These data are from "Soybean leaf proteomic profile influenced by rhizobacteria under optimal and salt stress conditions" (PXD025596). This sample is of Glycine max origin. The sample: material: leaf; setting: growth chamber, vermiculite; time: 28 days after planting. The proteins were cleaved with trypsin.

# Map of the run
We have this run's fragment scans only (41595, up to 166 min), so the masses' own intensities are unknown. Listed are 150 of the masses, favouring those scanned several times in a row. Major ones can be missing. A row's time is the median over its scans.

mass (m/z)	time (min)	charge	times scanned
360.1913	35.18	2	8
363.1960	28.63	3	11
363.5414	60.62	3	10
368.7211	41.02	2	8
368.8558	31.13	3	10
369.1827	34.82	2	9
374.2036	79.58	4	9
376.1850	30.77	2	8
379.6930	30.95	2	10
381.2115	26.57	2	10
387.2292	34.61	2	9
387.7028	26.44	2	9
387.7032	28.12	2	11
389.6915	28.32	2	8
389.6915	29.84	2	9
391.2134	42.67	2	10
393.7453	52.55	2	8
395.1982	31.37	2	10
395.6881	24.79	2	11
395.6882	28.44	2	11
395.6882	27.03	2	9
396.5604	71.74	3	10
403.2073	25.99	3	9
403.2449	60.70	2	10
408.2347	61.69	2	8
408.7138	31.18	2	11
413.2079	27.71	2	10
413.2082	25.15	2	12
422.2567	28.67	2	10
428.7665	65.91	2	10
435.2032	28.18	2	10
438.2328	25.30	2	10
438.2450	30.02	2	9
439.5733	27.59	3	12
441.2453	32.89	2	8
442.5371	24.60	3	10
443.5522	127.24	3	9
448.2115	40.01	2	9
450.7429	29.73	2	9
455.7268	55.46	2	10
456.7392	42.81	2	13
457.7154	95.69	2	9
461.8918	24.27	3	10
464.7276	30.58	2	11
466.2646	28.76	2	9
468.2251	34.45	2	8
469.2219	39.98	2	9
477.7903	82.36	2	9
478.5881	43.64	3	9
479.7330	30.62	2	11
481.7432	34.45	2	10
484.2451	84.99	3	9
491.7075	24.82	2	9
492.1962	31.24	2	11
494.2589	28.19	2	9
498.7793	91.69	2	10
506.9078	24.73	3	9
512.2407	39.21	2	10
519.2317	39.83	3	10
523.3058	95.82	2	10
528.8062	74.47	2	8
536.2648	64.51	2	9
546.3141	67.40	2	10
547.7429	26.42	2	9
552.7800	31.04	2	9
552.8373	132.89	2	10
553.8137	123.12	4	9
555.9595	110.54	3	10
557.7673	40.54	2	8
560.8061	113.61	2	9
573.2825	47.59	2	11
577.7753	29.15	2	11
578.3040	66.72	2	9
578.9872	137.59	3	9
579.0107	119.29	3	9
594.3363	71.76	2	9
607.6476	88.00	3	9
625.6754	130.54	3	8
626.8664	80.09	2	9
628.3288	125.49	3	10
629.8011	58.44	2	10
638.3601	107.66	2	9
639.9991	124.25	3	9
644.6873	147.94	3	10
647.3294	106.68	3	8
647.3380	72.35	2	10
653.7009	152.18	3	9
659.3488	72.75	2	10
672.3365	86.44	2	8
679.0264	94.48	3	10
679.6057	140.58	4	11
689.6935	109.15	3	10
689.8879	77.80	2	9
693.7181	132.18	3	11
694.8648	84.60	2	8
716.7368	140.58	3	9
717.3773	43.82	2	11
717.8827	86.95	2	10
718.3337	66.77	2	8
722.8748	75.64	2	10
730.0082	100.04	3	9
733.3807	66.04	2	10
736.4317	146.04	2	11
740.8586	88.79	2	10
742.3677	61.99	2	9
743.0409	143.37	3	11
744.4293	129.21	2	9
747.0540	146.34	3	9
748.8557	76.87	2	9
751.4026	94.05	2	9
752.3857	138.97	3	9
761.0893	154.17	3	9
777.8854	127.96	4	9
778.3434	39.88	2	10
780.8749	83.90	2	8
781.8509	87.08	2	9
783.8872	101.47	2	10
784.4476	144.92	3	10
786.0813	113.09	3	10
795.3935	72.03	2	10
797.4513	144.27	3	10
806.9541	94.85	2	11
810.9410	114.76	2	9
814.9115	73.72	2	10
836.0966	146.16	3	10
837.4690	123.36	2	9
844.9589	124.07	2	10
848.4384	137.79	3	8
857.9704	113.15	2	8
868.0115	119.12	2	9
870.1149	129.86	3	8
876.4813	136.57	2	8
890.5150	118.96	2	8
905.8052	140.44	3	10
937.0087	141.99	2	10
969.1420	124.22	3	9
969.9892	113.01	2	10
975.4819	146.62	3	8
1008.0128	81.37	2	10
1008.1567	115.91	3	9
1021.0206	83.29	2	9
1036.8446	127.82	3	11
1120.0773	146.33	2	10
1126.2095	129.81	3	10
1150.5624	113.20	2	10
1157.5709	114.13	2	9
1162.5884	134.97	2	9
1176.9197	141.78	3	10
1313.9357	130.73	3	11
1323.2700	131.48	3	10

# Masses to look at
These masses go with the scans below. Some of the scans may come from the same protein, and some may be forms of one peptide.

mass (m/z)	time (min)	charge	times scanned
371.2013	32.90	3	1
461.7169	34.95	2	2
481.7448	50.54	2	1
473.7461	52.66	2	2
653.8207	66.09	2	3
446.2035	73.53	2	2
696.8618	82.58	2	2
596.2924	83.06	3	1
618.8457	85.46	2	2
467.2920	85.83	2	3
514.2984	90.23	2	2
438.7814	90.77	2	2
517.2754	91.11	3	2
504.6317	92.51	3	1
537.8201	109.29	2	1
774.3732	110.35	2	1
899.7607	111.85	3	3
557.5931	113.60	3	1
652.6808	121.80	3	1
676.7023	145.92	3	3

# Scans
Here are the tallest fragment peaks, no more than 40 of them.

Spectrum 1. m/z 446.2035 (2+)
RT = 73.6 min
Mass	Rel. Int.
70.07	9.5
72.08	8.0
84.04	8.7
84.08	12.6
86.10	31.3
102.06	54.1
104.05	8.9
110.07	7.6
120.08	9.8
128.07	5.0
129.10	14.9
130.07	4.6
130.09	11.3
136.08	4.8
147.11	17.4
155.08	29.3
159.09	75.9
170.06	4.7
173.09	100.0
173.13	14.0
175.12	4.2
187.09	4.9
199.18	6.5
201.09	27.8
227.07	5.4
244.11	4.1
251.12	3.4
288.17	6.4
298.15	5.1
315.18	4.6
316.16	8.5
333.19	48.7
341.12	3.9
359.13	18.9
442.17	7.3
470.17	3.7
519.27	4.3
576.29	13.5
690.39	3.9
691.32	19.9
Peaks accounted for:
y1 +K 147.11
y2 +W 333.19
y3 +W 519.27
y4 +G 576.29
y5 +D 691.32
b2 +AE 201.09
y1-H2O 129.10
y1-NH3 130.09
y2-H2O 315.18
y2-NH3 316.16
a2 173.09
GW internal 244.11
DGW internal 359.13
immonium E-H2O 84.04
immonium K-NH3 84.08
immonium E 102.06
immonium W 159.09
Leading candidate: AEDGWWK
Confidence in the match: firm, 99%

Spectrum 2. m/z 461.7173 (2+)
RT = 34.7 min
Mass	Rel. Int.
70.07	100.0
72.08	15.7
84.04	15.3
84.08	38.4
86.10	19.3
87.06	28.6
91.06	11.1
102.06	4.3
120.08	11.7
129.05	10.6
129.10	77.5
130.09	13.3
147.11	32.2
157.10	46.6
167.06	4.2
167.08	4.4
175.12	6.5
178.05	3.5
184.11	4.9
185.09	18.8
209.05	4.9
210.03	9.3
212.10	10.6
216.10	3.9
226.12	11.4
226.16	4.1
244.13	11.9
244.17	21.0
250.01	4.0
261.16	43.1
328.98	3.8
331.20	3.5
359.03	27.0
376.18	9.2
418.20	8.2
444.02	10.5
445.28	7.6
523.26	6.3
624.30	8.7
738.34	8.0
Peaks accounted for:
y1 +K 147.11
y2 +N 261.16
y3 +D 376.18
y5 +TF 624.30
y6 +N 738.34
y7²⁺ +P 418.20
b2 +SP 185.09
y1-H2O 129.10
y1-NH3 130.09
y2-NH3 244.13
b2-H2O 167.08
a2 157.10
PN-CO internal 184.11
PN internal 212.10
NT internal 216.10
immonium P 70.07
immonium K-NH3 84.08
immonium N 87.06
immonium F 120.08
Leading candidate: SPNTFDNK
Confidence in the match: firm, 99%

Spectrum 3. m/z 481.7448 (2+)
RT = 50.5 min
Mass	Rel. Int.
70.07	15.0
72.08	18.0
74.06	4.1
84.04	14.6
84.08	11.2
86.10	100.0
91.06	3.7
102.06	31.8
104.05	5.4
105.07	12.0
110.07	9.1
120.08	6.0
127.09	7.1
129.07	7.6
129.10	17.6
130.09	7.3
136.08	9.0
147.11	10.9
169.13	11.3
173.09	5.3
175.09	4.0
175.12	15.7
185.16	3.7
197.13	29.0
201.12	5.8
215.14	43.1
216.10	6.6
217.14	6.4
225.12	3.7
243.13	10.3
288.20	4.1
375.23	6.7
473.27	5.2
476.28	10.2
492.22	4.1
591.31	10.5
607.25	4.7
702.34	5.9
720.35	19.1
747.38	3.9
Peaks accounted for:
y1 +R 175.12
y2 +L 288.20
y3 +S 375.23
y4 +T 476.28
y5 +D 591.31
y6 +E 720.35
b2 +EI 243.13
y6-H2O 702.34
b2-H2O 225.12
a1 102.06
a2 215.14
SL internal 201.12
immonium T 74.06
immonium E-H2O 84.04
immonium L/I 86.10
Leading candidate: EIEDTSLR
Confidence in the match: firm, 99%

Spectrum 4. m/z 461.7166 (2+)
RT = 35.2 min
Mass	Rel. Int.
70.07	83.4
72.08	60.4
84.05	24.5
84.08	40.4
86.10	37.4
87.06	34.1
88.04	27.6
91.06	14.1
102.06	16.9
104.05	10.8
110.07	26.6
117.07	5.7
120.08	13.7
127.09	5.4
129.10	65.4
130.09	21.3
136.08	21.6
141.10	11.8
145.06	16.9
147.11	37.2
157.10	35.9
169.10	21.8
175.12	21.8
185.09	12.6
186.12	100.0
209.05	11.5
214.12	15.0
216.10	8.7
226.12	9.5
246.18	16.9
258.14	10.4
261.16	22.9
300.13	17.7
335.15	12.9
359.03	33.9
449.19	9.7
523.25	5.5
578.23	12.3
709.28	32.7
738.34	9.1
Same precursor as scan 2. Shared peaks include scan 2's b2, y1, y2 and y6.
Peaks accounted for:
y1 +K 147.11
y2 +N 261.16
y4 +FD 523.25
y6 +NT 738.34
b2 +SP 185.09
y1-H2O 129.10
y1-NH3 130.09
a2 157.10
immonium P 70.07
immonium K-NH3 84.08
immonium N 87.06
immonium D 88.04
immonium F 120.08
Leading candidate: SPNTFDNK
Confidence in the match: firm, 99%

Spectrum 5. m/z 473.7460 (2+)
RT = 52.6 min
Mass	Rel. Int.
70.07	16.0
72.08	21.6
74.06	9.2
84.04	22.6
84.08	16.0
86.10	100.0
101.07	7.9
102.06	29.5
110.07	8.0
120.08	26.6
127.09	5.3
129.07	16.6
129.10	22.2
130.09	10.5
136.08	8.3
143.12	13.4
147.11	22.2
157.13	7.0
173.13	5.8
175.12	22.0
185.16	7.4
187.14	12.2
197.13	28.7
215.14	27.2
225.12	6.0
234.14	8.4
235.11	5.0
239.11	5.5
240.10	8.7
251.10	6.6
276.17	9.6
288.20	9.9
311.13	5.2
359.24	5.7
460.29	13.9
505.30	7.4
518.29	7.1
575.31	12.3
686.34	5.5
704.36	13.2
Peaks accounted for:
y1 +R 175.12
y2 +L 288.20
y3 +A 359.24
y4 +T 460.29
y5 +D 575.31
y6 +E 704.36
y6-H2O 686.34
b2-H2O 225.12
a1 102.06
a2 215.14
immonium T 74.06
immonium E-H2O 84.04
immonium L/I 86.10
Leading candidate: EIEDTALR
Confidence in the match: firm, 99%

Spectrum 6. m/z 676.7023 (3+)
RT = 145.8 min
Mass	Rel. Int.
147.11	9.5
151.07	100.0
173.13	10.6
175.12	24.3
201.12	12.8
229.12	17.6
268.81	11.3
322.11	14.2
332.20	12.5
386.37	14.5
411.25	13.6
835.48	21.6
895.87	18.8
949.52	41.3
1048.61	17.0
Peaks accounted for:
y1 +R 175.12
y3 +HV 411.25
y7 835.48
y8 +N 949.52
y9 +V 1048.61
b2 +ID 229.12
a2 201.12
FAL internal 332.20
Leading candidate: IDFSSVFALVNPIVDHVR
Confidence in the match: good, 90%

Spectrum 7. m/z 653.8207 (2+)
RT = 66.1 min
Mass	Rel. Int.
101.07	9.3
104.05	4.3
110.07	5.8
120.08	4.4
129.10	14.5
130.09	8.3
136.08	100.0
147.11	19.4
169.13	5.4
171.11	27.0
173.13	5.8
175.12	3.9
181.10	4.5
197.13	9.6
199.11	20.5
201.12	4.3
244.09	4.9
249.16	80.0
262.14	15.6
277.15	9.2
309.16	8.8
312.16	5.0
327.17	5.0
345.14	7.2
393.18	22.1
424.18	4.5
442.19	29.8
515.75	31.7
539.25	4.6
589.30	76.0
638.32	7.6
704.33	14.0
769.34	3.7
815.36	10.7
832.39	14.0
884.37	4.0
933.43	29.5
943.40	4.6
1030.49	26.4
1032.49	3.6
Peaks accounted for:
y1 +K 147.11
y2 +D 262.14
y3 +M 393.18
y5 +PV 589.30
y6 +D 704.33
y7 +Q 832.39
y8 +T 933.43
y9 +P 1030.49
y9²⁺ 515.75
b2 +LY 277.15
y1-H2O 129.10
y1-NH3 130.09
y7-NH3 815.36
a2 249.16
PV-CO internal 169.13
PT-CO internal 171.11
PT-H2O internal 181.10
PV internal 197.13
PT internal 199.11
QD internal 244.09
PTQ-H2O internal 309.16
DPV internal 312.16
PTQ internal 327.17
TQD internal 345.14
PTQD internal 442.19
PTQDP internal 539.25
PTQDPV internal 638.32
immonium Q 101.07
immonium M 104.05
immonium Y 136.08
Leading candidate: LYPTQDPVMDK
Confidence in the match: firm, 99%

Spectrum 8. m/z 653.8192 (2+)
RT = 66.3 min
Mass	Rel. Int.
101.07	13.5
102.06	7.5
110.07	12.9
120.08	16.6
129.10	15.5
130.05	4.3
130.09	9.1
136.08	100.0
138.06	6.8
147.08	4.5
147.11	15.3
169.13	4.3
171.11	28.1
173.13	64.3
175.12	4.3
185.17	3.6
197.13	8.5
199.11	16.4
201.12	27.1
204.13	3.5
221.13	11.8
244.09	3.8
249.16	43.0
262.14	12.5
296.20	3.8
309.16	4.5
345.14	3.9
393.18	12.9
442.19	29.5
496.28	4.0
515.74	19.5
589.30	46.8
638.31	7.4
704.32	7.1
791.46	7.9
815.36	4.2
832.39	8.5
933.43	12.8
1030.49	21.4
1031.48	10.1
The same precursor as scan 7 and at about the same time. Recurring here: scan 7's y1, y2, y3, y5, y7, y8, y9 and y9²⁺.
Peaks accounted for:
y1 +K 147.11
y2 +D 262.14
y3 +M 393.18
y5 +PV 589.30
y7 +QD 832.39
y8 +T 933.43
y9 +P 1030.49
y9²⁺ 515.74
y1-H2O 129.10
y1-NH3 130.09
y7-NH3 815.36
a2 249.16
PV-CO internal 169.13
PT-CO internal 171.11
PV internal 197.13
PT internal 199.11
QD internal 244.09
TQD internal 345.14
PTQD internal 442.19
PTQDPV internal 638.31
immonium Q 101.07
immonium Y 136.08
Leading candidate: LYPTQDPVMDK
Confidence in the match: firm, 99%

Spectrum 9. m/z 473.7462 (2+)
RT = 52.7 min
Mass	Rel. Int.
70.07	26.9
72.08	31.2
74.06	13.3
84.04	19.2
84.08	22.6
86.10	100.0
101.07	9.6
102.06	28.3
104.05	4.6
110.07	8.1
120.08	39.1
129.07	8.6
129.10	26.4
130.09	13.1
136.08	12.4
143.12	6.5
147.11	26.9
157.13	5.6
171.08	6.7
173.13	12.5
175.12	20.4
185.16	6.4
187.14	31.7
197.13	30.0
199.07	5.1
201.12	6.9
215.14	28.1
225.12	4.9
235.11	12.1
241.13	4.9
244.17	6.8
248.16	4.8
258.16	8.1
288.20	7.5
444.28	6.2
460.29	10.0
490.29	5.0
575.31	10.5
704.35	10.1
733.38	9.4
Same precursor as scan 5 and at about the same time. The peaks in common include scan 5's y1, y2, y4, y5 and y6.
Peaks accounted for:
y1 +R 175.12
y2 +L 288.20
y4 +TA 460.29
y5 +D 575.31
y6 +E 704.35
b2-H2O 225.12
a1 102.06
a2 215.14
immonium T 74.06
immonium E-H2O 84.04
immonium L/I 86.10
Leading candidate: EIEDTALR
Confidence in the match: firm, 99%

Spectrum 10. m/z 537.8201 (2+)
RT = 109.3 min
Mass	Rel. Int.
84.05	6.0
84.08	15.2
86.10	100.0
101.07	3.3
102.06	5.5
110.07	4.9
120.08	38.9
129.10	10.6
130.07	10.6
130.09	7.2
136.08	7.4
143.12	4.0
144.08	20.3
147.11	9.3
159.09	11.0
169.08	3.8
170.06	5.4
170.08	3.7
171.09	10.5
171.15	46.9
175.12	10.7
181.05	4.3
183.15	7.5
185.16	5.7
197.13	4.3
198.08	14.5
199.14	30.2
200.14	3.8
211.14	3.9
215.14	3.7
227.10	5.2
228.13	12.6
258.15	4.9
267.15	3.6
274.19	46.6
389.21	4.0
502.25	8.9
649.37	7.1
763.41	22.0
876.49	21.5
Peaks accounted for:
y1 +R 175.12
y2 +V 274.19
y3 +D 389.21
y5 +IF 649.37
y6 +N 763.41
y7 +I 876.49
b2 +VV 199.14
a2 171.15
IN-CO internal 200.14
IN internal 228.13
immonium L/I 86.10
immonium F 120.08
Leading candidate: VVINIFDVR
Confidence in the match: fair, 65%
Other candidates: VVINLFDVR - speculative, 30%
Mass alone cannot separate the I and L versions.

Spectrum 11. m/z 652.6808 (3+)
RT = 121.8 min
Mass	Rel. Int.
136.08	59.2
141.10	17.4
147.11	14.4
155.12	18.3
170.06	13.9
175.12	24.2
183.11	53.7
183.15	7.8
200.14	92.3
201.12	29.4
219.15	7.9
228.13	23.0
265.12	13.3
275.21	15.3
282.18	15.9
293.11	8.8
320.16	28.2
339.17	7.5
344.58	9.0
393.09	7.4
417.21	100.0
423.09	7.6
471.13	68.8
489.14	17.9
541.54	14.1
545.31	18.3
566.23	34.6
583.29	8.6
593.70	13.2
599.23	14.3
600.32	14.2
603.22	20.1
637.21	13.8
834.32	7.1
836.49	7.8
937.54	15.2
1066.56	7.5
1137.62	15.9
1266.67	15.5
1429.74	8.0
Peaks accounted for:
y1 +K 147.11
y2 +K 275.21
y7 836.49
y8 +T 937.54
y9 +E 1066.56
y10 +A 1137.62
y11 +E 1266.67
y12 +Y 1429.74
b2 +NI 228.13
a2 200.14
immonium Y 136.08
Leading candidate: NILSVYEAETFSLVDKK
Confidence in the match: firm, 99%

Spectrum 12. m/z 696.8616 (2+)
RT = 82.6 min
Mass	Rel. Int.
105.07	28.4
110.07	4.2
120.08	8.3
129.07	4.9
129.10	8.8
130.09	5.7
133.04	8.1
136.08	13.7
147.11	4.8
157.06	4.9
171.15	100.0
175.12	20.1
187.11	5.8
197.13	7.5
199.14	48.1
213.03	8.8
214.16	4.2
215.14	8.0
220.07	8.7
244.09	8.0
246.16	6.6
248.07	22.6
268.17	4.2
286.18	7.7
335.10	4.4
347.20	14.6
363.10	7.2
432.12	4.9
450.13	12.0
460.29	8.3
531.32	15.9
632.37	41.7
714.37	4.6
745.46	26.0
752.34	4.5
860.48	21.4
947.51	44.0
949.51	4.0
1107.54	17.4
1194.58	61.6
Peaks accounted for:
y1 +R 175.12
y2 +A 246.16
y3 +T 347.20
y4 +L 460.29
y5 +A 531.32
y6 +T 632.37
y7 +I 745.46
y8 +D 860.48
y9 +S 947.51
y10 +C(+57.02) 1107.54
y11 +S 1194.58
b2 +VV 199.14
b3 +S 286.18
b3-H2O 268.17
a2 171.15
VS internal 187.11
IT-H2O internal 197.13
IT internal 215.14
SC(+57.02)-CO internal 220.07
SC(+57.02) internal 248.07
SC(+57.02)S internal 335.10
C(+57.02)SD internal 363.10
SC(+57.02)SD internal 450.13
immonium C(cam) 133.04
Leading candidate: VVSC(+57.02)SDITALTAR
Confidence in the match: firm, 99%

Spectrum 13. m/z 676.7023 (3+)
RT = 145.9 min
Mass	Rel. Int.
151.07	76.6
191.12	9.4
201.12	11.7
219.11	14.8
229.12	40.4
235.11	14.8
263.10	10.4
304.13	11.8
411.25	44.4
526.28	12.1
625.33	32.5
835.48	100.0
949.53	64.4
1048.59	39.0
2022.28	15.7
The same precursor as scan 6 and at about the same time. Recurring here: scan 6's b2, y3, y7, y8 and y9.
Peaks accounted for:
y3 +HVR 411.25
y4 +D 526.28
y5 +V 625.33
y7 +PI 835.48
y8 +N 949.53
y9 +V 1048.59
b2 +ID 229.12
a2 201.12
FA-CO internal 191.12
FA internal 219.11
FS internal 235.11
DF internal 263.10
Leading candidate: IDFSSVFALVNPIVDHVR
Confidence in the match: good, 90%

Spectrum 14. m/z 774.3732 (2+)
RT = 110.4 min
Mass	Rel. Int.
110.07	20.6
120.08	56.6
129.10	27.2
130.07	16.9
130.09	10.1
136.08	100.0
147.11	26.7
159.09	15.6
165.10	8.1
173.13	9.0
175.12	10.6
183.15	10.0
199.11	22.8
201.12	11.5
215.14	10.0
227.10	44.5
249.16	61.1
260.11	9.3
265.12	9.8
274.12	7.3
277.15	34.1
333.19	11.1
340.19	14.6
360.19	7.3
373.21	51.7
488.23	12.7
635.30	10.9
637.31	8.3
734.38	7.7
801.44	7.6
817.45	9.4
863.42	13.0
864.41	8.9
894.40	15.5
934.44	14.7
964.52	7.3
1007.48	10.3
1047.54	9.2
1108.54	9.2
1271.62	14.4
Peaks accounted for:
y1 +K 147.11
y3 +PE 373.21
y4 +D 488.23
y5 +F 635.30
y6 +V 734.38
y7 +C(+57.02) 894.40
y8 +L 1007.48
y9 +T 1108.54
y10 +Y 1271.62
b2 +YL 277.15
y1-H2O 129.10
y1-NH3 130.09
a2 249.16
PE-CO internal 199.11
TL internal 215.14
PE internal 227.10
C(+57.02)V internal 260.11
YT internal 265.12
LC(+57.02) internal 274.12
immonium F 120.08
immonium Y 136.08
Leading candidate: YLYTLC(+57.02)VFDPEK
Confidence in the match: firm, 99%

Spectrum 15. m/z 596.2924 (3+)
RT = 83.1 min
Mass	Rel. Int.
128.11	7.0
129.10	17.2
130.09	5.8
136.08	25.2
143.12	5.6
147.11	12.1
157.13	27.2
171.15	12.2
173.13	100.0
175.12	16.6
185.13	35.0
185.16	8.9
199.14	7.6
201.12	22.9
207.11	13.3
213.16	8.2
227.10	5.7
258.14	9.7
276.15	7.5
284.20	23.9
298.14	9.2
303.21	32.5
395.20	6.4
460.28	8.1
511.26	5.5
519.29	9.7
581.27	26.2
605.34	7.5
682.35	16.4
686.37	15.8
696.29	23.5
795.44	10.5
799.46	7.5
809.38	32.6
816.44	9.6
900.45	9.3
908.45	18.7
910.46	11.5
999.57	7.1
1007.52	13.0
Peaks accounted for:
y1 +R 175.12
y2 +K 303.21
y4 +TD 519.29
y5 +Y 682.35
y6 +L 795.44
y7 +D 910.46
y8-NH3²⁺ 511.26
immonium Y 136.08
Leading candidate: QGLFTSDQDLYTDKR
Confidence in the match: good, 90%
Apparently also in the isolation window: TVAYTNHTVLPEALEK, charge 3, m/z 595.98; its peaks: y1 147.11, b2 201.12, y2 276.15, y4 460.28, y6 686.37, y7 799.46, y9 999.57

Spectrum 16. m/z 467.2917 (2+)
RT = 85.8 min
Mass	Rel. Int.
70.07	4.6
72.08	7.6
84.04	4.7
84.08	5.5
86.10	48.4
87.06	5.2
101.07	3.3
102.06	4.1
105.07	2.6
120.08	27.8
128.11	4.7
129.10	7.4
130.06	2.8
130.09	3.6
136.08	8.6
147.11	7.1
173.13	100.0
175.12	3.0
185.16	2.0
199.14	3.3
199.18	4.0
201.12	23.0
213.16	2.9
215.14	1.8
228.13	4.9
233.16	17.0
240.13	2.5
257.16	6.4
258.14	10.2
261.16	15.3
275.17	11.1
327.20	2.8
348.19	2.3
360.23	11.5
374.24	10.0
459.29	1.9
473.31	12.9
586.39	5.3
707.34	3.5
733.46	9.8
Peaks accounted for:
y1 +K 147.11
y2 +Q 275.17
y3 +V 374.24
y4 +V 473.31
y5 +I 586.39
y6 +F 733.46
b2 +SI 201.12
b3 +F 348.19
y1-H2O 129.10
y1-NH3 130.09
y2-H2O 257.16
y2-NH3 258.14
a2 173.13
IV-CO internal 185.16
VV internal 199.14
IV internal 213.16
VQ internal 228.13
IF-CO internal 233.16
IF internal 261.16
VVQ internal 327.20
FIV internal 360.23
FIVV internal 459.29
immonium V 72.08
immonium Q-NH3 84.04
immonium K-NH3 84.08
immonium L/I 86.10
immonium Q 101.07
immonium F 120.08
Leading candidate: SIFIVVQK
Confidence in the match: firm, 99%

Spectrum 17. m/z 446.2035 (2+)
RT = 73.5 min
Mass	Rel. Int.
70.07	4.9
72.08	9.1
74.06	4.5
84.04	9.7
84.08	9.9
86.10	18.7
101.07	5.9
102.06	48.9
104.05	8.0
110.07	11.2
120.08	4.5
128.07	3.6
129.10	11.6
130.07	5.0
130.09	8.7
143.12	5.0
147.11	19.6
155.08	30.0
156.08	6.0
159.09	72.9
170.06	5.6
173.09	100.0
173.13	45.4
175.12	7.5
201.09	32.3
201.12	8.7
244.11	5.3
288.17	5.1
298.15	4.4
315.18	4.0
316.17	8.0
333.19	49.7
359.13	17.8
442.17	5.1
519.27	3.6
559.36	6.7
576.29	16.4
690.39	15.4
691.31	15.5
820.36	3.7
Same precursor as scan 1 and at about the same time. The peaks in common include that scan's b2, y1, y2, y3 and y4.
Peaks accounted for:
y1 +K 147.11
y2 +W 333.19
y3 +W 519.27
y4 +G 576.29
y6 +ED 820.36
b2 +AE 201.09
y1-H2O 129.10
y1-NH3 130.09
y2-H2O 315.18
y2-NH3 316.17
a2 173.09
GW internal 244.11
DGW internal 359.13
immonium E-H2O 84.04
immonium K-NH3 84.08
immonium E 102.06
immonium W 159.09
Leading candidate: AEDGWWK
Confidence in the match: firm, 99%

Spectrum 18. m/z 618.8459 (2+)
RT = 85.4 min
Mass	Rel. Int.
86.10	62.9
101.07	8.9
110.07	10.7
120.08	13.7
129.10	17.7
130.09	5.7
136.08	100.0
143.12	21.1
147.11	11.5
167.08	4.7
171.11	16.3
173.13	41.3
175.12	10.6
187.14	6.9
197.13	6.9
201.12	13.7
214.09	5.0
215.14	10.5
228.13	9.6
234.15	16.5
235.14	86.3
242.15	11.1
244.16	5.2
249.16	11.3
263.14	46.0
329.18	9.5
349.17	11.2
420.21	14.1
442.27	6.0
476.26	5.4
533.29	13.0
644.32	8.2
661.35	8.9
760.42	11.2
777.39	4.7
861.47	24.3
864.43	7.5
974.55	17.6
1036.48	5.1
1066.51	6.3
Peaks accounted for:
y1 +K 147.11
y2 +S 234.15
y3 +D 349.17
y4 +A 420.21
y5 +L 533.29
y6 +Q 661.35
y7 +V 760.42
y8 +T 861.47
y9 +I 974.55
b2 +VY 263.14
y1-H2O 129.10
y1-NH3 130.09
y6-NH3 644.32
a2 235.14
TV-CO internal 173.13
IT-CO internal 187.14
IT-H2O internal 197.13
TV internal 201.12
IT internal 215.14
VQ internal 228.13
QL internal 242.15
TVQ internal 329.18
ITVQ internal 442.27
immonium L/I 86.10
immonium Q 101.07
immonium Y 136.08
Leading candidate: VYITVQLADSK
Confidence in the match: firm, 99%

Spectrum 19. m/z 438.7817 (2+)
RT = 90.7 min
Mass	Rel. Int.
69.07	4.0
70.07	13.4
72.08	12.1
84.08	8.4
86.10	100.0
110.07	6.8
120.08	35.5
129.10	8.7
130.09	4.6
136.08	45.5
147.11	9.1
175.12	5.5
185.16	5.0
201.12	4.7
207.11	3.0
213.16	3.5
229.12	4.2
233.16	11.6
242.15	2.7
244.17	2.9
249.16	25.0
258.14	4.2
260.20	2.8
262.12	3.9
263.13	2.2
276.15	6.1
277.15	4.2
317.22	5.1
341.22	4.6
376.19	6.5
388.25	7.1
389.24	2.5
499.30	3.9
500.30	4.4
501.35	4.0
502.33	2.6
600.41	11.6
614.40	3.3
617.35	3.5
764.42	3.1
Peaks accounted for:
y1 +K 147.11
y2 +L 260.20
y3 +G 317.22
y4 +A 388.25
y6 +VL 600.41
b2 +YI 277.15
y1-H2O 129.10
y1-NH3 130.09
a2 249.16
IV-CO internal 185.16
IV internal 213.16
LAG internal 242.15
VLAG internal 341.22
immonium V 72.08
immonium K-NH3 84.08
immonium L/I 86.10
immonium Y 136.08
Leading candidate: YIVLAGLK
Confidence in the match: firm, 99%

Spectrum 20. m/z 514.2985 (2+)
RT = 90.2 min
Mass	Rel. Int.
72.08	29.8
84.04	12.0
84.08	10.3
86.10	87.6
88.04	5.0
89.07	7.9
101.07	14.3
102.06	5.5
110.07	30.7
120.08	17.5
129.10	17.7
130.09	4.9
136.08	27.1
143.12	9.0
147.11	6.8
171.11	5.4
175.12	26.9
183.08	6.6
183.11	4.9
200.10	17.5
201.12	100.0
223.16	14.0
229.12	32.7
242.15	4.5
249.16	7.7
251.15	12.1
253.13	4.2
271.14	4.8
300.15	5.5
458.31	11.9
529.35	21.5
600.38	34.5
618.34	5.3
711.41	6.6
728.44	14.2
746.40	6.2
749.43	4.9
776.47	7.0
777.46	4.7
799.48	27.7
Peaks accounted for:
y1 +R 175.12
y4 +GLL 458.31
y5 +A 529.35
y6 +A 600.38
y7 +Q 728.44
y8 +A 799.48
b2 +DI 229.12
b3 +A 300.15
y7-NH3 711.41
a1 88.04
a2 201.12
GL-CO internal 143.12
GL internal 171.11
AQ internal 200.10
AGL internal 242.15
AQA internal 271.14
immonium Q-NH3 84.04
immonium L/I 86.10
immonium Q 101.07
Leading candidate: DIAQAAGLLR
Confidence in the match: firm, 99%

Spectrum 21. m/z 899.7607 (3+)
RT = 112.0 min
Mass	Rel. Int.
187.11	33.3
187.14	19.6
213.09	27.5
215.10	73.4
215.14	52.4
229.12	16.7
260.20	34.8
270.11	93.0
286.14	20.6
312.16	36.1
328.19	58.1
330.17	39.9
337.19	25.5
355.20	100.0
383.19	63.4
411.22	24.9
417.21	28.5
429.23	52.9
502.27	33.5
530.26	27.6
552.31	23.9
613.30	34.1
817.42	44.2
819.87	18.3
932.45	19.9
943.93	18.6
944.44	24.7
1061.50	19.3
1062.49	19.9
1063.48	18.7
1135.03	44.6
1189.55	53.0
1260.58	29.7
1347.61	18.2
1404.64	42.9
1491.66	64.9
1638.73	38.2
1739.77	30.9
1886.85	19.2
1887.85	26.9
Peaks accounted for:
y2 +LK 260.20
y4 +YE 552.31
y6 +HQ 817.42
y7 +D 932.45
y8 +E 1061.50
y10 +GA 1189.55
y11 +A 1260.58
y12 +S 1347.61
y13 +G 1404.64
y14 +S 1491.66
y15 +F 1638.73
y15²⁺ 819.87
y16 +T 1739.77
y17 +F 1886.85
y17²⁺ 943.93
y21²⁺ 1135.03
b2 +VD 215.10
b3 +L 328.19
b4 +T 429.23
b4-H2O 411.22
a2 187.11
LT-CO internal 187.14
PD internal 213.09
LT internal 215.14
DL internal 229.12
PDG internal 270.11
DGI internal 286.14
DLT-H2O internal 312.16
DLT internal 330.17
PDGI internal 383.19
PDGIF internal 530.26
y17²⁺ iso1 944.44
y8 iso1 1062.49
y17 iso1 1887.85
Leading candidate: VDLTPDGIFTFSGSAGAEDHQYELK
Confidence in the match: firm, 99%

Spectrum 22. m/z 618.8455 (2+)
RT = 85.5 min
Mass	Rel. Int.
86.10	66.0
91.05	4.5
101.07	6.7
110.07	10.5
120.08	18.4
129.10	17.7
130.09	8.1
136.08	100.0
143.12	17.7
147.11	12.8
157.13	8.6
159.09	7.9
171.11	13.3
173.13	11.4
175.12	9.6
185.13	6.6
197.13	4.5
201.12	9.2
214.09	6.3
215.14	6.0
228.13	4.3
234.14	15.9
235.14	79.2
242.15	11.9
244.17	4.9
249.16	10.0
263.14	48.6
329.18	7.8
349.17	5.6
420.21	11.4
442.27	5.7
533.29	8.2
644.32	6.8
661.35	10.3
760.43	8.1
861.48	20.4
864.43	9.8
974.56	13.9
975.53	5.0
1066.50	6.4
The same precursor as scan 18 and at about the same time. Shared peaks include that scan's y2, y3, y4, y5, y6, y7, y8 and y9.
Peaks accounted for:
y1 +K 147.11
y2 +S 234.14
y3 +D 349.17
y4 +A 420.21
y5 +L 533.29
y6 +Q 661.35
y7 +V 760.43
y8 +T 861.48
y9 +I 974.56
b2 +VY 263.14
y1-H2O 129.10
y1-NH3 130.09
y6-NH3 644.32
a2 235.14
LA-CO internal 157.13
TV-CO internal 173.13
LA internal 185.13
IT-H2O internal 197.13
TV internal 201.12
IT internal 215.14
VQ internal 228.13
QL internal 242.15
TVQ internal 329.18
ITVQ internal 442.27
immonium L/I 86.10
immonium Q 101.07
immonium Y 136.08
Leading candidate: VYITVQLADSK
Confidence in the match: firm, 99%

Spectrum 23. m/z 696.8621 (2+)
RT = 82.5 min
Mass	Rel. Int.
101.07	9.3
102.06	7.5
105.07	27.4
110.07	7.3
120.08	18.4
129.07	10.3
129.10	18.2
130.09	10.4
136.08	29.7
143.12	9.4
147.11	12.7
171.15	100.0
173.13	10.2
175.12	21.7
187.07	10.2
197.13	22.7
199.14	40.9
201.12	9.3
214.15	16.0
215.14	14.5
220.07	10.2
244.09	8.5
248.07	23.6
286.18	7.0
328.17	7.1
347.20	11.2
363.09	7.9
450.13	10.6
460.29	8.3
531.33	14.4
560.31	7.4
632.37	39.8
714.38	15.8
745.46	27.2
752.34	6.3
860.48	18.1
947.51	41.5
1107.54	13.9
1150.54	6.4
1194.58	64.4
Same precursor as scan 12 and at about the same time. Recurring here: that scan's y4, y5, y6, y7, y8, y9, y10 and y11.
Peaks accounted for:
y1 +R 175.12
y3 +TA 347.20
y4 +L 460.29
y5 +A 531.33
y6 +T 632.37
y7 +I 745.46
y8 +D 860.48
y9 +S 947.51
y10 +C(+57.02) 1107.54
y11 +S 1194.58
b2 +VV 199.14
b3 +S 286.18
a2 171.15
IT-H2O internal 197.13
IT internal 215.14
SC(+57.02)-CO internal 220.07
SC(+57.02) internal 248.07
C(+57.02)SD internal 363.09
SC(+57.02)SD internal 450.13
Leading candidate: VVSC(+57.02)SDITALTAR
Confidence in the match: firm, 99%

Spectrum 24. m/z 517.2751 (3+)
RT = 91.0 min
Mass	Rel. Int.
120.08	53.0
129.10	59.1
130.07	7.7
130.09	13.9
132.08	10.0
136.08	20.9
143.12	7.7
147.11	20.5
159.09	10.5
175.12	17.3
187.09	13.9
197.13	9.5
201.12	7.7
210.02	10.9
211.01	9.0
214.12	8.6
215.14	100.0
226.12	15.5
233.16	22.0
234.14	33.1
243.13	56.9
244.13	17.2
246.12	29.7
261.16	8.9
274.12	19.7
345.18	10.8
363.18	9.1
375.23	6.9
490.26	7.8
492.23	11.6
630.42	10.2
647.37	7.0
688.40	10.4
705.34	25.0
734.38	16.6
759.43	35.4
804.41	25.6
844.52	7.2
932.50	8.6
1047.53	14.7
Peaks accounted for:
y1 +K 147.11
y2 +S 234.14
y3 +E 363.18
y4 +E 492.23
y6 +NV 705.34
y7 +V 804.41
y8 +K 932.50
y9 +D 1047.53
b2 +LE 243.13
y1-H2O 129.10
y1-NH3 130.09
y3-H2O 345.18
a2 215.14
VN internal 214.12
LF-CO internal 233.16
DK internal 244.13
LF internal 261.16
immonium F 120.08
Leading candidate: LELFDKVNVEESK
Confidence in the match: firm, 99%

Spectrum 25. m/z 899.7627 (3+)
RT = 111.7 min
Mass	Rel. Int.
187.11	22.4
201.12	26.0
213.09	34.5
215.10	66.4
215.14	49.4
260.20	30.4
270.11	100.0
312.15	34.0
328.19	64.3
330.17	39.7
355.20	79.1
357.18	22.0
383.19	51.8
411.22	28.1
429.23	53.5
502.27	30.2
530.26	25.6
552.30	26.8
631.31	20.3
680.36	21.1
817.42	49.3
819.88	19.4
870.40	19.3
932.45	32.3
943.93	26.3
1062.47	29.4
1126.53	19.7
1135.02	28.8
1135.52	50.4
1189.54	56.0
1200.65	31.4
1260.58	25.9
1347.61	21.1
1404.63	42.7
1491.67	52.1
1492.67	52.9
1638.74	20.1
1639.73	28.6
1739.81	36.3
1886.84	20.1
The same precursor as scan 21 and at about the same time. Shared peaks include that scan's y12, y13, y14, y15, y15²⁺, y17, y17²⁺ and y21²⁺.
Peaks accounted for:
y2 +LK 260.20
y4 +YE 552.30
y5 +Q 680.36
y6 +H 817.42
y7 +D 932.45
y10 +GAE 1189.54
y11 +A 1260.58
y12 +S 1347.61
y13 +G 1404.63
y14 +S 1491.67
y15 +F 1638.74
y15²⁺ 819.88
y16 +T 1739.81
y16²⁺ 870.40
y17 +F 1886.84
y17²⁺ 943.93
y21²⁺ 1135.02
b2 +VD 215.10
b3 +L 328.19
b4 +T 429.23
y21-NH3²⁺ 1126.53
b4-H2O 411.22
a2 187.11
PD internal 213.09
LT internal 215.14
PDG internal 270.11
DLT-H2O internal 312.15
DLT internal 330.17
PDGI internal 383.19
PDGIF internal 530.26
PDGIFT internal 631.31
y21²⁺ iso1 1135.52
y14 iso1 1492.67
y15 iso1 1639.73
Leading candidate: VDLTPDGIFTFSGSAGAEDHQYELK
Confidence in the match: firm, 99%

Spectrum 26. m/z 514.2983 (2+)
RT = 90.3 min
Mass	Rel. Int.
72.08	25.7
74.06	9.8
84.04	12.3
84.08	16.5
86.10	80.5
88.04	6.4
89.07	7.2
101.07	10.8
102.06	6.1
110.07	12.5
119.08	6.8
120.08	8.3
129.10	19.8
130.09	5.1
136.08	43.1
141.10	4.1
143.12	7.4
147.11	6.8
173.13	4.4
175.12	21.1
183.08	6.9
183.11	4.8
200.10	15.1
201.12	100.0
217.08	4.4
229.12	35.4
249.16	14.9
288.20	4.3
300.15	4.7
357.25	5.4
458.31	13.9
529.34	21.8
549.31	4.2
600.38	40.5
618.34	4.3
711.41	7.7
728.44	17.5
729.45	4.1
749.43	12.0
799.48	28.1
Same precursor as scan 20 and at about the same time. Recurring here: scan 20's b2, b3, y1, y4, y5, y6, y7 and y8.
Peaks accounted for:
y1 +R 175.12
y2 +L 288.20
y4 +GL 458.31
y5 +A 529.34
y6 +A 600.38
y7 +Q 728.44
y8 +A 799.48
b2 +DI 229.12
b3 +A 300.15
y7-NH3 711.41
a1 88.04
a2 201.12
AQ internal 200.10
immonium Q-NH3 84.04
immonium L/I 86.10
immonium Q 101.07
Leading candidate: DIAQAAGLLR
Confidence in the match: firm, 99%

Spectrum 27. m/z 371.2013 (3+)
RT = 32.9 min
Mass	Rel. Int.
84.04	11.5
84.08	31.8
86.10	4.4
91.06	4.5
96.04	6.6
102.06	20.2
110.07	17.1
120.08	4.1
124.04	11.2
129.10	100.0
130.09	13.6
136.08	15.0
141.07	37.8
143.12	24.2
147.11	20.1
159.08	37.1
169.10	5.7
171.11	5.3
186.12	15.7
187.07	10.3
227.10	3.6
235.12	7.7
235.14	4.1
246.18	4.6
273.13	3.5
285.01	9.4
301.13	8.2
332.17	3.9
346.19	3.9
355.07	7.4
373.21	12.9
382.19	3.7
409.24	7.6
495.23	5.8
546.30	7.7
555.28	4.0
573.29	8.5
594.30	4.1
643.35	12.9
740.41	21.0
Peaks accounted for:
y1 +K 147.11
y2 +V 246.18
y3 +Y 409.24
y4 +H 546.30
y5 +P 643.35
y6 +P 740.41
b2 +GE 187.07
y1-H2O 129.10
y1-NH3 130.09
a2 159.08
PPH internal 332.17
PPHY internal 495.23
PPHYV internal 594.30
immonium E-H2O 84.04
immonium K-NH3 84.08
immonium E 102.06
immonium H 110.07
immonium Y 136.08
Leading candidate: GEGKPPHYVK
Confidence in the match: firm, 99%

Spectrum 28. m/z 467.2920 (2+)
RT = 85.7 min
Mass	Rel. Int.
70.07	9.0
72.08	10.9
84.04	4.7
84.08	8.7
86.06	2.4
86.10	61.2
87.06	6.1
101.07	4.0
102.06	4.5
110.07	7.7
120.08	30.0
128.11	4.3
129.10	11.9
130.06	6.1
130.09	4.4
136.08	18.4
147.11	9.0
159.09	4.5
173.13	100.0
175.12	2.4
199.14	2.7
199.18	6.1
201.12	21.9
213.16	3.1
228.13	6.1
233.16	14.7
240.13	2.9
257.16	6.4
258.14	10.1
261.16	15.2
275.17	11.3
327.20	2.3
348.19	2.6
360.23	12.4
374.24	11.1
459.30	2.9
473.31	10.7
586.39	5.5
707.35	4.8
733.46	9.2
The same precursor as scan 16 and at about the same time. Recurring here: scan 16's b2, b3, y1, y2, y3, y4, y5 and y6.
Peaks accounted for:
y1 +K 147.11
y2 +Q 275.17
y3 +V 374.24
y4 +V 473.31
y5 +I 586.39
y6 +F 733.46
b2 +SI 201.12
b3 +F 348.19
y1-H2O 129.10
y1-NH3 130.09
y2-H2O 257.16
y2-NH3 258.14
a2 173.13
VV internal 199.14
IV internal 213.16
VQ internal 228.13
IF-CO internal 233.16
IF internal 261.16
VVQ internal 327.20
FIV internal 360.23
FIVV internal 459.30
immonium V 72.08
immonium Q-NH3 84.04
immonium K-NH3 84.08
immonium L/I 86.10
immonium Q 101.07
immonium F 120.08
Leading candidate: SIFIVVQK
Confidence in the match: firm, 99%

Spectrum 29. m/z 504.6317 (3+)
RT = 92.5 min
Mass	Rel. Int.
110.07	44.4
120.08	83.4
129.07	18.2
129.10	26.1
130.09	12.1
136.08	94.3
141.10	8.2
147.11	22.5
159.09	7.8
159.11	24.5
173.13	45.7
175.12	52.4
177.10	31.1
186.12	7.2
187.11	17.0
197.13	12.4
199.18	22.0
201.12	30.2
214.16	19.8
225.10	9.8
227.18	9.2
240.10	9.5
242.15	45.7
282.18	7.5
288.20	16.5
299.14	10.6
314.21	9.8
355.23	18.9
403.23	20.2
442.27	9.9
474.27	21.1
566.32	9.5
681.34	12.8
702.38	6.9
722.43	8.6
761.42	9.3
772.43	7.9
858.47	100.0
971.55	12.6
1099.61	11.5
Peaks accounted for:
y1 +R 175.12
y2 +L 288.20
y6 761.42
y7 +P 858.47
y8 +I 971.55
y9 +Q 1099.61
b2 +VS 187.11
b3-H2O 282.18
a2 159.11
SLI internal 314.21
LIQ internal 355.23
Leading candidate: VSLIQIPSKEELR
Confidence in the match: firm, 99%

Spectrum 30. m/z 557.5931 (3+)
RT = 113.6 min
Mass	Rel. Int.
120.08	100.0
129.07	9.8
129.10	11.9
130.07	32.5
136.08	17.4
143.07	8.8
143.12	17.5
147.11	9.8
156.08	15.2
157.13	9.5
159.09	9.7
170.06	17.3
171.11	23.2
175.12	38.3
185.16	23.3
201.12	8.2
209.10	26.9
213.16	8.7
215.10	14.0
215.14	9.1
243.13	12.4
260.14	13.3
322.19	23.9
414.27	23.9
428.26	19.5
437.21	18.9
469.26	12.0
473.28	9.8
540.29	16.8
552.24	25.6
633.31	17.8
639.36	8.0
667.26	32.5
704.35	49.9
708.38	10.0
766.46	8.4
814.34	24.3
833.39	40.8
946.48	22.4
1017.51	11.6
Peaks accounted for:
y1 +R 175.12
y3 +FD 437.21
y4 +D 552.24
y5 +D 667.26
y6 +F 814.34
b2 +AH 209.10
b3 +I 322.19
b4 +F 469.26
b5 +A 540.29
b6 +V 639.36
b7-H2O 708.38
AV-CO internal 143.12
AV internal 171.11
immonium F 120.08
Leading candidate: AHIFAVSMFDDFDR
Confidence in the match: firm, 99%

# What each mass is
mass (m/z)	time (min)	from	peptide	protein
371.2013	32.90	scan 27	GEGKPPHYVK	Co-chaperone protein p23 (C6TIY1)
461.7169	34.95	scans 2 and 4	SPNTFDNK	Peroxidase (I1NH45)
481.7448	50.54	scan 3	EIEDTSLR	a variant or close relative of Eukaryotic translation initiation factor 3 subunit B (I1KJQ5)
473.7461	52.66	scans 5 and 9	EIEDTALR	Eukaryotic translation initiation factor 3 subunit B (I1KJQ5)
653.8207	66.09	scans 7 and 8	LYPTQDPVMDK	Peroxidase (I1NH45)
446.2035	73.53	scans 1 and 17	AEDGWWK	Co-chaperone protein p23 (C6TIY1)
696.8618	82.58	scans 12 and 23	VVSC(+57.02)SDITALTAR	Peroxidase (I1NH45)
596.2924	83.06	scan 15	QGLFTSDQDLYTDKR	Peroxidase (I1NH45)
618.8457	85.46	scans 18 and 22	VYITVQLADSK	Co-chaperone protein p23 (C6TIY1)
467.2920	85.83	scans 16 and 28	SIFIVVQK	a variant or close relative of Co-chaperone protein p23 (C6TIY1)
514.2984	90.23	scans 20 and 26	DIAQAAGLLR	Peroxidase (I1NH45)
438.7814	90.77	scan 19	YIVLAGLK	Eukaryotic translation initiation factor 3 subunit B (I1KJQ5)
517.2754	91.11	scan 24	LELFDKVNVEESK	Co-chaperone protein p23 (C6TIY1)
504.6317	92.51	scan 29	VSLIQIPSKEELR	Eukaryotic translation initiation factor 3 subunit B (I1KJQ5)
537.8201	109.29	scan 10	VVINIFDVR (I or L uncertain)	Eukaryotic translation initiation factor 3 subunit B (I1KJQ5)
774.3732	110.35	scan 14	YLYTLC(+57.02)VFDPEK	60S ribosomal protein L38 (A0A0R0H271)
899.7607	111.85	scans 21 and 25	VDLTPDGIFTFSGSAGAEDHQYELK	Co-chaperone protein p23 (C6TIY1)
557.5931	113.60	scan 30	AHIFAVSMFDDFDR	Eukaryotic translation initiation factor 3 subunit B (I1KJQ5)
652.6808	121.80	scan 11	NILSVYEAETFSLVDKK	Eukaryotic translation initiation factor 3 subunit B (I1KJQ5)
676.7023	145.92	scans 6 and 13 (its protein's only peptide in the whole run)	IDFSSVFALVNPIVDHVR	Histidinol dehydrogenase, chloroplastic (I1KRC8) (rests on one peptide)

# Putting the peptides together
- Scans 1, 16, 17, 18, 21, 22, 24, 25, 27 and 28: 6 peptides of Co-chaperone protein p23 (LOC100796372, C6TIY1) or of its close relatives.
- Scans 2, 4, 7, 8, 12, 15, 20, 23 and 26: 5 peptides of Peroxidase (LOC100775837, I1NH45). These scans cover residues 67-76, 133-145, 223-233, 258-265 and 274-288 of its 356 residues.
- Scans 3, 5, 9, 10, 11, 19, 29 and 30: 7 peptides of Eukaryotic translation initiation factor 3 subunit B (LOC100817394, I1KJQ5) or of its close relatives.